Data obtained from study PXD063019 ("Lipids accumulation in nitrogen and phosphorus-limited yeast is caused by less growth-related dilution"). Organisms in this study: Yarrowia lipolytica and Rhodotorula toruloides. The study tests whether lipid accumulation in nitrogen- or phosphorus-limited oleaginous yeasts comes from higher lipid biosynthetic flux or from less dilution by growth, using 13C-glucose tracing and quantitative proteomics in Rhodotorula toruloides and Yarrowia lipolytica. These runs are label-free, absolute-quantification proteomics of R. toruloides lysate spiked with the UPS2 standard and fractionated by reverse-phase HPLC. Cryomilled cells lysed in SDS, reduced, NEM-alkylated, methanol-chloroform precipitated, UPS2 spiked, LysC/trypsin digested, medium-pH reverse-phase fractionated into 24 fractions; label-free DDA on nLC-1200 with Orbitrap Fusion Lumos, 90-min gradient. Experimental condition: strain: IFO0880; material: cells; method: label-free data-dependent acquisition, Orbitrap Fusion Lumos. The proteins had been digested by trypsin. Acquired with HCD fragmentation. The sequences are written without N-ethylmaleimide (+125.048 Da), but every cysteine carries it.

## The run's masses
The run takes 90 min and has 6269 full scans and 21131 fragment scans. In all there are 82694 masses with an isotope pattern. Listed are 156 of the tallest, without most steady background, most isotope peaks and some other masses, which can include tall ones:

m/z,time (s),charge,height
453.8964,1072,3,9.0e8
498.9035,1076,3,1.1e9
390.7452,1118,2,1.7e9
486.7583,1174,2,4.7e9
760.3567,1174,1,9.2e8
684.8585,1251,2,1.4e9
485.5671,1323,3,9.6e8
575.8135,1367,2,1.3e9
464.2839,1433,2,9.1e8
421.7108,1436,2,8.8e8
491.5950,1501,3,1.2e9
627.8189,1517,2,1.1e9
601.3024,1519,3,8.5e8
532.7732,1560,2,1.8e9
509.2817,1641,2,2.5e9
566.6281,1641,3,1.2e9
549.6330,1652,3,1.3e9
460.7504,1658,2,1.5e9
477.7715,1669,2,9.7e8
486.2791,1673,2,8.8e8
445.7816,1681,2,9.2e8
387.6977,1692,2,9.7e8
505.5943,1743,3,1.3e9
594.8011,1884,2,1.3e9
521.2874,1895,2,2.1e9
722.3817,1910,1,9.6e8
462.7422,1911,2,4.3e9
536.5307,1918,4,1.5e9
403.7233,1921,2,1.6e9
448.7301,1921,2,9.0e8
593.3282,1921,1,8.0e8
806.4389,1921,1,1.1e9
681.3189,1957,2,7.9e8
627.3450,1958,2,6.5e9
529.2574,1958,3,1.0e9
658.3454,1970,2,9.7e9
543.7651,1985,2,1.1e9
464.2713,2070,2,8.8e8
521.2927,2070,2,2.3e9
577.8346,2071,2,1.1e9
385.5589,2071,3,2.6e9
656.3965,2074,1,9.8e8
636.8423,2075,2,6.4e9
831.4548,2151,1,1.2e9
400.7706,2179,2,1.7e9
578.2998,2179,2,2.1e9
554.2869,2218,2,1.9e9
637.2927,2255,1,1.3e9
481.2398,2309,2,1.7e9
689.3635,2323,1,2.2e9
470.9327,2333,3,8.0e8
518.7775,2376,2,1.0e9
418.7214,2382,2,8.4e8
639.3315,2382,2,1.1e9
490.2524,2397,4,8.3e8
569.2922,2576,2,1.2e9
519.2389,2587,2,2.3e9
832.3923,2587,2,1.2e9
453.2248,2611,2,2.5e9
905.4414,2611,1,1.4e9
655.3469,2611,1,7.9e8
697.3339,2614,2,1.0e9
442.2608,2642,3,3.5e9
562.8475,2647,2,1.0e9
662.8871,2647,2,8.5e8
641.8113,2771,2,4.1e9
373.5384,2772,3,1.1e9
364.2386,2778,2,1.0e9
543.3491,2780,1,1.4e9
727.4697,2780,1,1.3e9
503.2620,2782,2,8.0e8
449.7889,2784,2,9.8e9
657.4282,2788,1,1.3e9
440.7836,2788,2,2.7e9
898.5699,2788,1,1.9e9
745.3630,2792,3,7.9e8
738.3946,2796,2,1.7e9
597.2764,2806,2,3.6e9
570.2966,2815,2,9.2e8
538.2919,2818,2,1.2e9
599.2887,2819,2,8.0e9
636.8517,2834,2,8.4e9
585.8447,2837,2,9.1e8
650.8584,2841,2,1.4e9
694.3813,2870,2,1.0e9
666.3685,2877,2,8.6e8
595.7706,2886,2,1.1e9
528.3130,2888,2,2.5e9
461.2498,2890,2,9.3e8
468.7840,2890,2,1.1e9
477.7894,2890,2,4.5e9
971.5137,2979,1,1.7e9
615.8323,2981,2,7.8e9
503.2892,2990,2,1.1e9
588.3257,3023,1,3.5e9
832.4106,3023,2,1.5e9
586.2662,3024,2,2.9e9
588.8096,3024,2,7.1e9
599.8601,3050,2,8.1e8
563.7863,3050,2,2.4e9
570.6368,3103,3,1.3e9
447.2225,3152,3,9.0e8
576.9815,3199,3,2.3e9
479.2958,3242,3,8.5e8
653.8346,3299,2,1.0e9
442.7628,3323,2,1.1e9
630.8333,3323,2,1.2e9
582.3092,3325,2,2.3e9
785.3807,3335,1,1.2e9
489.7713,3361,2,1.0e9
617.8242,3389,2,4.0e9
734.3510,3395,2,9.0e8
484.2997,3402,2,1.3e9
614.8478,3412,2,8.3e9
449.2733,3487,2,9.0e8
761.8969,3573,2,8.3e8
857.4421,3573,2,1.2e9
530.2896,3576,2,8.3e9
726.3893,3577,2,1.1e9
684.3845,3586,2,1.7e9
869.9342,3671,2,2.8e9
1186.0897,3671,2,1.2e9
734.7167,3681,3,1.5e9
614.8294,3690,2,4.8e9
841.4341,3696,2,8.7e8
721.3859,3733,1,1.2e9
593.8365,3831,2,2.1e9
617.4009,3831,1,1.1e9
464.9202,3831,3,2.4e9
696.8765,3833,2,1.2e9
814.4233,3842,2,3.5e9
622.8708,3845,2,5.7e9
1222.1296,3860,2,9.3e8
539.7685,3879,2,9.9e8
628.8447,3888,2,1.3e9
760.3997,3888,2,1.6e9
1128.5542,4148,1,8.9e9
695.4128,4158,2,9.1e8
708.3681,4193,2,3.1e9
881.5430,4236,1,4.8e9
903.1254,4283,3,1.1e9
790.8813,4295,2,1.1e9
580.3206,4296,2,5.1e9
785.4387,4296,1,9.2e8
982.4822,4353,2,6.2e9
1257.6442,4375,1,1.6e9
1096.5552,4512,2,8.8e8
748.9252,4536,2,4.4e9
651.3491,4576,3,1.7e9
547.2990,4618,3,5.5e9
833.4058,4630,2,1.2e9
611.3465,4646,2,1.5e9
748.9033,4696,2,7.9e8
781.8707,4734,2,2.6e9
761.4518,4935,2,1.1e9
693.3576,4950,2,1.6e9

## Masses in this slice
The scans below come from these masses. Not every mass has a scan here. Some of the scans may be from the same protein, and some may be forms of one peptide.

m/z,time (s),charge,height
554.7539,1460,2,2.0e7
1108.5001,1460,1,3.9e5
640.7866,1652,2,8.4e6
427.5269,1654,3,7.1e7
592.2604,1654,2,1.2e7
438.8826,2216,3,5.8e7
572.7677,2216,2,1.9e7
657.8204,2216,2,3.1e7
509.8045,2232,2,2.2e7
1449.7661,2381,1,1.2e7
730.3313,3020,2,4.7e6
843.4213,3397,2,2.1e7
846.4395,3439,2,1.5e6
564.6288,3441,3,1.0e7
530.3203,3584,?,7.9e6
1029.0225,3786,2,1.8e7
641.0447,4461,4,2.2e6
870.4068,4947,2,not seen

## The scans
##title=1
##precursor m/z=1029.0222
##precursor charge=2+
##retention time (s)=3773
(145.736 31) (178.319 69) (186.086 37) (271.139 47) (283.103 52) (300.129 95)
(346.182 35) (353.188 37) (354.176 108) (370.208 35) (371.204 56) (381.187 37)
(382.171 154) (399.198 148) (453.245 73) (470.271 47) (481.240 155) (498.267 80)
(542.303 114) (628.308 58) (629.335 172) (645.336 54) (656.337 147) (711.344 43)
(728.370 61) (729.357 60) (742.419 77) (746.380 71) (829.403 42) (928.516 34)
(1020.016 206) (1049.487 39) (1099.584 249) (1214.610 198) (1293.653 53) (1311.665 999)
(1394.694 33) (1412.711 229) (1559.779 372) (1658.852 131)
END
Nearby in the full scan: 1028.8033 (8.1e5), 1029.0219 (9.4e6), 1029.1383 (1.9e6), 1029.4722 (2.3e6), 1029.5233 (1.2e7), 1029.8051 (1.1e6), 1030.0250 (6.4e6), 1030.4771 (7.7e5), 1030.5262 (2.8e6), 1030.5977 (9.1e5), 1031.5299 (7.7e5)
Fragment assignments: b2 (186.086) | GNV internal (271.139) | b3-NH3 (283.103) | b3 (300.129) | y3 (346.182) | GNVV internal (370.208) | a4 (371.204) | b4-H2O (381.187) | b4-NH3 (382.171) | b4 (399.198) | a5 (470.271) | b5-NH3 (481.240) | b5 (498.267) | y5 (542.303) | b6-NH3 (628.308) | y6 (629.335) | b6 (645.336) | y13++ (656.337) | b7-H2O (728.370) | b7-NH3 (729.357) | y7 (742.419) | b7 (746.380) | y9 (928.516) | prec-H2O++ (1020.016) | y11 (1099.584) | y12 (1214.610) | y13-H2O (1293.653) | y13 (1311.665) | y14-H2O (1394.694) | y14 (1412.711) | y15 (1559.779) | y16 (1658.852)
Peptide candidates:
* QGNVVFTPDGNSVISPVGNR (prob. 99%)

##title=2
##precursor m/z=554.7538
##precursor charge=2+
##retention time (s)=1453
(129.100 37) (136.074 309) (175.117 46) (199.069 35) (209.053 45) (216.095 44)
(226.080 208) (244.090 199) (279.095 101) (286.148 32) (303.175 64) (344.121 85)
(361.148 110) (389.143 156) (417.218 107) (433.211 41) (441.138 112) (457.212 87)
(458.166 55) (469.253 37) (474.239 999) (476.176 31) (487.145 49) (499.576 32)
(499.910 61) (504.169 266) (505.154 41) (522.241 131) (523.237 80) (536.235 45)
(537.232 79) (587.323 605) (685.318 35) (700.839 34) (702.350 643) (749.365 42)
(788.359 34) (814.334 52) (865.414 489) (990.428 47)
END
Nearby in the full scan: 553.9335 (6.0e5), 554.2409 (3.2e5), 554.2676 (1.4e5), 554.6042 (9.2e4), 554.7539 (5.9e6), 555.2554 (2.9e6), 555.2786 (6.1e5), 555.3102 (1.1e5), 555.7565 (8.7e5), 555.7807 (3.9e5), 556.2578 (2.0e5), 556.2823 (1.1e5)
Fragment assignments: imm(Y) (136.074) | y1 (175.117) | a2 (216.095) | b2-H2O (226.080) | b2 (244.090) | YD internal (279.095) | y2-NH3 (286.148) | y2 (303.175) | b3-H2O (389.143) | y3 (417.218) | y7++ (433.211) | y4-NH3 (457.212) | y4 (474.239) | b4-H2O (504.169) | b4-NH3 (505.154) | y5 (587.323) | y6-NH3 (685.318) | y6 (702.350) | y7 (865.414)
Peptide candidates:
* ENYDLGNQR (prob. 99%)

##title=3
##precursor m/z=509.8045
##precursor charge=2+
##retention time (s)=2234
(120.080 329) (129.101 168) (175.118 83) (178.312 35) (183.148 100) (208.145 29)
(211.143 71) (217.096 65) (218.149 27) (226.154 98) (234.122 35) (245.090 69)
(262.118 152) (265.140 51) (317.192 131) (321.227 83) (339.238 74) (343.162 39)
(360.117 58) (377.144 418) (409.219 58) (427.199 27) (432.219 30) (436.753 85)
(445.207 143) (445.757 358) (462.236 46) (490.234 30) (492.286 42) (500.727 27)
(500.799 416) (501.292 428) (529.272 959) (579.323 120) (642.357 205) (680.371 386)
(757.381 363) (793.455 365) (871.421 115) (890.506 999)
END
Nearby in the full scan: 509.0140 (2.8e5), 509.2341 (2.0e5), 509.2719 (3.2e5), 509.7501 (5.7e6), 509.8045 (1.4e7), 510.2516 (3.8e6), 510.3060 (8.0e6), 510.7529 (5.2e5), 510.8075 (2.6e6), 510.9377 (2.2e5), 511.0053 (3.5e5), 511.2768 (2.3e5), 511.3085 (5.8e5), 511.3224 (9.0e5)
Fragment assignments: imm(F) (120.080) | y1 (175.118) | PL-CO internal (183.148) | b2-H2O (208.145) | PL internal (211.143) | b2 (226.154) | b3-H2O (321.227) | b3 (339.238) | y3 (409.219) | y8-H2O++ (436.753) | y8++ (445.757) | prec-H2O++ (500.799) | prec-NH3++ (501.292) | y5 (579.323) | y6 (680.371) | y7 (793.455) | y8 (890.506)
Peptide candidates:
* KPLTAVSFR (prob. 99%)
Apparently also in the isolation window: FNDLPDAAR (2+, m/z 509.75): b2 (262.118) | y3 (317.192) | b3 (377.144) | y4 (432.219) | y5 (529.272) | y6 (642.357) | y7 (757.381) | y8 (871.421)

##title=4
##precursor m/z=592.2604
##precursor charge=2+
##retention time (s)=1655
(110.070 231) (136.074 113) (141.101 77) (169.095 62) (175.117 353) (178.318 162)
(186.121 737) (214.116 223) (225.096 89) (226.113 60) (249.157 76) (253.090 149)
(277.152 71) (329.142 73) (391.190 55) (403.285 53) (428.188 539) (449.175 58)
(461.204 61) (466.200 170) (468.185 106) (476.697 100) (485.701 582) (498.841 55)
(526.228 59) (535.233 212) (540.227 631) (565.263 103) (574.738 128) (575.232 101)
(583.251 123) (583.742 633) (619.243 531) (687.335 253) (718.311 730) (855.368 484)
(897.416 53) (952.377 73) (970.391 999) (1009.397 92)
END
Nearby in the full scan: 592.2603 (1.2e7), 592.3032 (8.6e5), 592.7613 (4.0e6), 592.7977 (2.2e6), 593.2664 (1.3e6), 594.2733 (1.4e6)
Fragment assignments: imm(H) (110.070) | y1 (175.117) | a2 (186.121) | b2 (214.116) | DH-CO internal (225.096) | DH internal (253.090) | b3 (329.142) | y3 (391.190) | y6++ (428.188) | b4-NH3 (449.175) | b4 (466.200) | y7-H2O++ (476.697) | y7++ (485.701) | y8-H2O++ (526.228) | y8++ (535.233) | b5 (565.263) | prec-H2O++ (583.251) | prec-NH3++ (583.742) | y4 (619.243) | y5 (718.311) | y6 (855.368) | y7-H2O (952.377) | y7 (970.391) | b8 (1009.397)
Peptide candidates:
* NVDHVCTDR (prob. 99%)

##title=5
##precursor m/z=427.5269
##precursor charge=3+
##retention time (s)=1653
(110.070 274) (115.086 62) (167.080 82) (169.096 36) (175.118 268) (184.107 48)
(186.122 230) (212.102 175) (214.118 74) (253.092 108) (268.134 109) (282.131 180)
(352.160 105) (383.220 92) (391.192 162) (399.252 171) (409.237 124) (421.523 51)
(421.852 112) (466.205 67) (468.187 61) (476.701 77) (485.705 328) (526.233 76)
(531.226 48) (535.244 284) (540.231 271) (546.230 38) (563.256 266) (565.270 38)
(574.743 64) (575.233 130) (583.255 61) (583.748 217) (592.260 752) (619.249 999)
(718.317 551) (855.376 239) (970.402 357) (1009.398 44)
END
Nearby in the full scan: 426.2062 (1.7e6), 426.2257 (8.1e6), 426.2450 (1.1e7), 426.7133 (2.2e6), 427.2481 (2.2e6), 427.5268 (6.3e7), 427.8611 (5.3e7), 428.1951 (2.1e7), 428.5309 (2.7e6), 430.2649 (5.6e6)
Compared with scan 4, this peptide measures about 97.05 Da heavier. The two peak together, so the shorter may have broken off the longer in the ion source. Recurring here: scan 4's y1, y3, y4, y5, y6, y7, y7++ and y8++. Moved by the same mass: that scan's b4 to 563.256 (b5 here).
Fragment assignments: imm(H) (110.070) | y1 (175.118) | a2 (184.107) | NV-CO internal (186.122) | b2 (212.102) | NV internal (214.118) | DH internal (253.092) | b5++ (282.131) | VDH internal (352.160) | y3 (391.192) | prec-H2O+++ (421.523) | prec-NH3+++ (421.852) | NVDH internal (466.205) | y7-H2O++ (476.701) | y7++ (485.705) | y8-H2O++ (526.233) | y8++ (535.244) | b5-NH3 (546.230) | b5 (563.256) | y9-H2O++ (583.255) | y9-NH3++ (583.748) | y9++ (592.260) | y4 (619.249) | y5 (718.317) | y6 (855.376) | y7 (970.402)
Peptide candidates:
* PNVDHVCTDR (prob. 99%)

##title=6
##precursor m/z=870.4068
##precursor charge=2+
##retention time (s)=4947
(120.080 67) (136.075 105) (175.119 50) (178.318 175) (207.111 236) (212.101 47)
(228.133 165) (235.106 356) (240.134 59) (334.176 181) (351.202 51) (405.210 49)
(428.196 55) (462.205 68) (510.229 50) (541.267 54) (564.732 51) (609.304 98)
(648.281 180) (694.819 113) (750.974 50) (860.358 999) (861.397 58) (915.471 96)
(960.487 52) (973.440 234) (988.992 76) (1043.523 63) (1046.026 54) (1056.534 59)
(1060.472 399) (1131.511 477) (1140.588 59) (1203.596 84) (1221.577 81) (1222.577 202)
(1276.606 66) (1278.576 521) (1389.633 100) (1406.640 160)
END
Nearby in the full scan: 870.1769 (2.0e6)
Fragment assignments: no assignments
Peptide candidates: none found

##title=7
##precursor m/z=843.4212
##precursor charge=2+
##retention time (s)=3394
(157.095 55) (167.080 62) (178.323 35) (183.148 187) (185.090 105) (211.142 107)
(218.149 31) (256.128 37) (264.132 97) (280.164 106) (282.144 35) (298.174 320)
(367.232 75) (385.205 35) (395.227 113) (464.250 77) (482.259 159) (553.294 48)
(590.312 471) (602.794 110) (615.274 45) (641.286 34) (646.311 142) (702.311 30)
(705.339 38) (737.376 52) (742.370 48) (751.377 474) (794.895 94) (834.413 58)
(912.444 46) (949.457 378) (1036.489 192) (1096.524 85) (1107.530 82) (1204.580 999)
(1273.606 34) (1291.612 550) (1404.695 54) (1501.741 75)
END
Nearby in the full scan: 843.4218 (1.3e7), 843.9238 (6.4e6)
Fragment assignments: no assignments
Peptide candidates: no peptide assigned

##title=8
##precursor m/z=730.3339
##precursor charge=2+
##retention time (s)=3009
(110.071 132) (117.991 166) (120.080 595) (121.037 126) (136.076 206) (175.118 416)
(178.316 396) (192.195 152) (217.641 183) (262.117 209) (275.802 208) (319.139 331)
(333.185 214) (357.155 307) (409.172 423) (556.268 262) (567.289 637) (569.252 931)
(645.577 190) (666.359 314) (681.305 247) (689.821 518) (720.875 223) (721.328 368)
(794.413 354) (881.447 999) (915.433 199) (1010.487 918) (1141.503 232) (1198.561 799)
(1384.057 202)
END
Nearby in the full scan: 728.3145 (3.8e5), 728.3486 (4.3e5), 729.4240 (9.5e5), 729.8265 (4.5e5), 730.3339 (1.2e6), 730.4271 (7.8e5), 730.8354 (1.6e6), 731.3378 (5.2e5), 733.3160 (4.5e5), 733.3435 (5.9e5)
Fragment assignments: imm(F) (120.080) | y1 (175.118) | b2 (262.117) | b3 (319.139) | y3 (333.185) | y5 (567.289) | y6 (666.359) | prec-H2O++ (721.328) | y7 (794.413) | y8 (881.447) | y9 (1010.487) | y11 (1198.561)
Peptide candidates:
* FNGMESQVSFSAR (prob. 99%)

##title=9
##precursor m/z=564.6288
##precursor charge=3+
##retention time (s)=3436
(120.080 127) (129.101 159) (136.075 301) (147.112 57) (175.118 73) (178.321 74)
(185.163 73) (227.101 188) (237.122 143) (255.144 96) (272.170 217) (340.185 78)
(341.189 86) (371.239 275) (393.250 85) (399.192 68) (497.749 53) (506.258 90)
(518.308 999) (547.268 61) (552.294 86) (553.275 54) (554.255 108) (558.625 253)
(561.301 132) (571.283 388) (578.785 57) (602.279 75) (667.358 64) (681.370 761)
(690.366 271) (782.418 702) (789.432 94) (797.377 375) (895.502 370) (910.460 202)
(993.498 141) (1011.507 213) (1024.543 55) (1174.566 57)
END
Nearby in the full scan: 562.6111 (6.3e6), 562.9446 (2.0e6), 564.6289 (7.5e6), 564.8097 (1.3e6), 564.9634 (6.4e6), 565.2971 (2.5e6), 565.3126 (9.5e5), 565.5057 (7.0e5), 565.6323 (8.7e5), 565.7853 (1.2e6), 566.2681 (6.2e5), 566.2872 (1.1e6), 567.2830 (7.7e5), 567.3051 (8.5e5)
Fragment assignments: imm(F) (120.080) | imm(Y) (136.075) | y1 (175.118) | PE internal (227.101) | y2-NH3 (255.144) | y2 (272.170) | PEL internal (340.185) | y5++ (341.189) | y3 (371.239) | b7++ (399.192) | b9-NH3++ (497.749) | b9++ (506.258) | y4 (518.308) | y9-H2O++ (552.294) | b5-H2O (553.275) | b5-NH3 (554.255) | prec-H2O+++ (558.625) | y9++ (561.301) | b5 (571.283) | b10-H2O++ (578.785) | y5 (681.370) | y6 (782.418) | b7 (797.377) | y7 (895.502) | b8 (910.460) | b9-H2O (993.498) | b9 (1011.507) | y8 (1024.543) | b10 (1174.566)
Peptide candidates:
* KEGQQPELTYFVPR (prob. 99%)

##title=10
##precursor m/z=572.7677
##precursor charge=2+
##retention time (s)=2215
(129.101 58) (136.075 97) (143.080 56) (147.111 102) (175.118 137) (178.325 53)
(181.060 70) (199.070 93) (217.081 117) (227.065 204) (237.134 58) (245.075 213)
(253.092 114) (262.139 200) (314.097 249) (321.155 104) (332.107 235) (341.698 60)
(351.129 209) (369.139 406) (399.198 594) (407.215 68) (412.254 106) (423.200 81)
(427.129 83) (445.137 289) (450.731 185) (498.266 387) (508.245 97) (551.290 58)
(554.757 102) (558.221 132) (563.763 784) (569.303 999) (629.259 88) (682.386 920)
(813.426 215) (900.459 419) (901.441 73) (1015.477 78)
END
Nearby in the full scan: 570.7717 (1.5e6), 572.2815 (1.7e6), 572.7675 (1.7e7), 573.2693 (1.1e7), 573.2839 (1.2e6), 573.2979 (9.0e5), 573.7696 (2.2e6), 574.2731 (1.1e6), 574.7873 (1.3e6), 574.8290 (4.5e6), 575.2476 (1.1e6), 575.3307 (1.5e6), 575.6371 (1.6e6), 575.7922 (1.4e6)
Fragment assignments: y1-H2O (129.101) | y1 (147.111) | a2 (217.081) | b2-H2O (227.065) | VH internal (237.134) | b2 (245.075) | HD internal (253.092) | y2 (262.139) | b3-H2O (314.097) | b3 (332.107) | y6++ (341.698) | y3 (399.198) | y7++ (407.215) | AVHD internal (423.200) | b4-H2O (445.137) | y8++ (450.731) | y4 (498.266) | y9++ (508.245) | y5-H2O (551.290) | b5-H2O (558.221) | prec-H2O++ (563.763) | y5 (569.303) | b6-H2O (629.259) | y6 (682.386) | y7 (813.426) | y8 (900.459) | y9 (1015.477)
Peptide candidates:
* EDSMLAVHDK (prob. 99%)

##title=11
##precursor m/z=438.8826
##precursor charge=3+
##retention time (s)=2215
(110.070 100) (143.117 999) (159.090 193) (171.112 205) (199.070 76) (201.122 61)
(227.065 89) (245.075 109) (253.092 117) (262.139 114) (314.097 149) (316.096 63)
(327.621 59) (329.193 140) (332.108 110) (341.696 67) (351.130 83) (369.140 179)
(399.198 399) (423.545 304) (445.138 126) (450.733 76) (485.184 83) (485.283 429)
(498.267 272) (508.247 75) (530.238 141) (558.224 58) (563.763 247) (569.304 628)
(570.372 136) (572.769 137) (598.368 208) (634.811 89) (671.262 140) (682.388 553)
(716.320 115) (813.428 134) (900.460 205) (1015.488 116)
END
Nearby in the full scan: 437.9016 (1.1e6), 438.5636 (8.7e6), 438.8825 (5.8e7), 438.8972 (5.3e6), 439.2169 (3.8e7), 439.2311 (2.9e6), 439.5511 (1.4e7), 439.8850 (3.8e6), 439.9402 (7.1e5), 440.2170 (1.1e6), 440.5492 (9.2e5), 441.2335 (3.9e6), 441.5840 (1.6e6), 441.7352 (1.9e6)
Against scan 10, this peptide measures about 170.11 Da heavier. The two peak together, so the shorter may have broken off the longer in the ion source. Recurring here: that scan's y5, y6, y6++, y7, y8, y8++, y9 and y9++.
Fragment assignments: imm(H) (110.070) | a2 (143.117) | b2 (171.112) | ED-H2O internal (227.065) | ED internal (245.075) | HD internal (253.092) | y2 (262.139) | EDS-H2O internal (314.097) | EDS internal (332.108) | y6++ (341.696) | y3 (399.198) | y8++ (450.733) | y4 (498.267) | y9++ (508.247) | y10-H2O++ (563.763) | y5 (569.304) | y10++ (572.769) | y6 (682.388) | y7 (813.428) | y8 (900.460) | y9 (1015.488)
Peptide candidates:
* AVEDSMLAVHDK (prob. 99%)

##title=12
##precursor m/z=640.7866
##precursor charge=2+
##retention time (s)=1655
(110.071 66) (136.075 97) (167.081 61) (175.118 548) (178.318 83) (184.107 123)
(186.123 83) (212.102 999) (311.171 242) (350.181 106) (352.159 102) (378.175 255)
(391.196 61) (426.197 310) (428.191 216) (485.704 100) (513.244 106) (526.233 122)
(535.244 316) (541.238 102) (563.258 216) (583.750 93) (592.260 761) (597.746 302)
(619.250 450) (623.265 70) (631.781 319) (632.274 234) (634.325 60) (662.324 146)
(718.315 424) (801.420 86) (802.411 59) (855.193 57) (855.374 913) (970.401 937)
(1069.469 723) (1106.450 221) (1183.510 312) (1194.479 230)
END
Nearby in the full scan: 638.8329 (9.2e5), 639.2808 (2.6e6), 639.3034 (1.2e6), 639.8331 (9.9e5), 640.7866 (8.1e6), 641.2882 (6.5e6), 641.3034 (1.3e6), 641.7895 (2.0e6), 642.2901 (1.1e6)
The same neutral mass as scan 5, at another charge and at about the same time. The peaks in common include that scan's y3, y4, y5, y6, y7, y7++, y8++ and y9++.
Fragment assignments: imm(H) (110.071) | y1 (175.118) | a2 (184.107) | b2 (212.102) | b3 (311.171) | VDH internal (352.159) | y3 (391.196) | b4 (426.197) | y6++ (428.191) | y7++ (485.704) | y8-H2O++ (526.233) | y8++ (535.244) | b5 (563.258) | y9-NH3++ (583.750) | y9++ (592.260) | y4 (619.250) | prec-H2O++ (631.781) | prec-NH3++ (632.274) | a6 (634.325) | b6 (662.324) | y5 (718.315) | y6 (855.374) | y7 (970.401) | y8 (1069.469) | b9 (1106.450) | y9 (1183.510)
Peptide candidates:
* PNVDHVCTDR (prob. 99%)

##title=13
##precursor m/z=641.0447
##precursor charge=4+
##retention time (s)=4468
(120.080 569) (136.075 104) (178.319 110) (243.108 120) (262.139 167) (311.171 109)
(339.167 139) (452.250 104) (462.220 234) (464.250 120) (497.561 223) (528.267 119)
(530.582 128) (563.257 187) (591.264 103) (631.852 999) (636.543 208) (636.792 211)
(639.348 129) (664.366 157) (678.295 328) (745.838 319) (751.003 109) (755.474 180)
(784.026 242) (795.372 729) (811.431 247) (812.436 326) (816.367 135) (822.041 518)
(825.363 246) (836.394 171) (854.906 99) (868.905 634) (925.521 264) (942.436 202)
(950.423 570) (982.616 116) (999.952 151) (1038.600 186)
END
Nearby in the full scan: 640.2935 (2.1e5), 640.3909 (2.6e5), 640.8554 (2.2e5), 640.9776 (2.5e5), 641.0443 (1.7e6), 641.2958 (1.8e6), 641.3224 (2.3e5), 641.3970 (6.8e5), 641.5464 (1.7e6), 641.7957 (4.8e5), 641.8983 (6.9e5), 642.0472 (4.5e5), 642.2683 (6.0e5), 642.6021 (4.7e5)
Fragment assignments: imm(F) (120.080) | y2 (262.139) | b3 (311.171) | y4 (462.220) | b12+++ (497.561) | b13+++ (530.582) | b5 (563.257) | y5 (591.264) | prec-H2O++++ (636.543) | prec-NH3++++ (636.792) | y6 (678.295) | b12++ (745.838) | y18+++ (751.003) | y19+++ (784.026) | b13++ (795.372) | y20+++ (822.041) | y7 (825.363) | y14++ (836.394) | b14++ (868.905) | b15++ (942.436) | y15++ (950.423) | y16++ (999.952)
Peptide candidates:
* PNVDHVCTDRLDVFFSEAEDK (prob. 99%)

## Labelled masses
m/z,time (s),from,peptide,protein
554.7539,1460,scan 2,ENYDLGNQR,WHIM1 domain-containing protein (A0A0K3CF73)
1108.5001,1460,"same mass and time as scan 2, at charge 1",ENYDLGNQR,WHIM1 domain-containing protein (A0A0K3CF73)
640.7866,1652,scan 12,PNVDHVCTDR,Tubulin beta chain (A0A061AWI8)
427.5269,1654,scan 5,PNVDHVCTDR,Tubulin beta chain (A0A061AWI8)
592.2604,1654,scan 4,NVDHVCTDR,Tubulin beta chain (A0A061AWI8)
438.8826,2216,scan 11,AVEDSMLAVHDK,Tubulin beta chain (A0A061AWI8)
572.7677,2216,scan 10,EDSMLAVHDK,Tubulin beta chain (A0A061AWI8)
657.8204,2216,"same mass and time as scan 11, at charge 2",AVEDSMLAVHDK,Tubulin beta chain (A0A061AWI8)
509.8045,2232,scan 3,KPLTAVSFR,WHIM1 domain-containing protein (A0A0K3CF73)
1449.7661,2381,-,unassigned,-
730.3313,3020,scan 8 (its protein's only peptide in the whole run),FNGMESQVSFSAR,Transcription initiation factor TFIID subunit 2 (A0A0K3CME8) (rests on one peptide)
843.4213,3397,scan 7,unassigned,-
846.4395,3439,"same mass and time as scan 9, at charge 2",KEGQQPELTYFVPR,Large ribosomal subunit protein mL49 (A0A0K3CAB0)
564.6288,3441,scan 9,KEGQQPELTYFVPR,Large ribosomal subunit protein mL49 (A0A0K3CAB0)
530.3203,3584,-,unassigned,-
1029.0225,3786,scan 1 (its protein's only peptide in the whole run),QGNVVFTPDGNSVISPVGNR,Putative WD repeat protein (A0A0K3CRA4) (rests on one peptide)
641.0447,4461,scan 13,PNVDHVCTDRLDVFFSEAEDK,Tubulin beta chain (A0A061AWI8)
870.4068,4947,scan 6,unassigned,-

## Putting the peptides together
- Scans 2 and 3: 2 peptides of WHIM1 domain-containing protein (FGENESH: predicted gene_5.581, A0A0K3CF73). These scans cover residues 74-82 and 250-258 of its 608 residues.
- Scans 4, 5, 10, 11, 12 and 13: 5 peptides of Tubulin beta chain (RHTO0S_06e07888g, A0A061AWI8). These scans cover residues 38-58 and 327-338 of its 451 residues.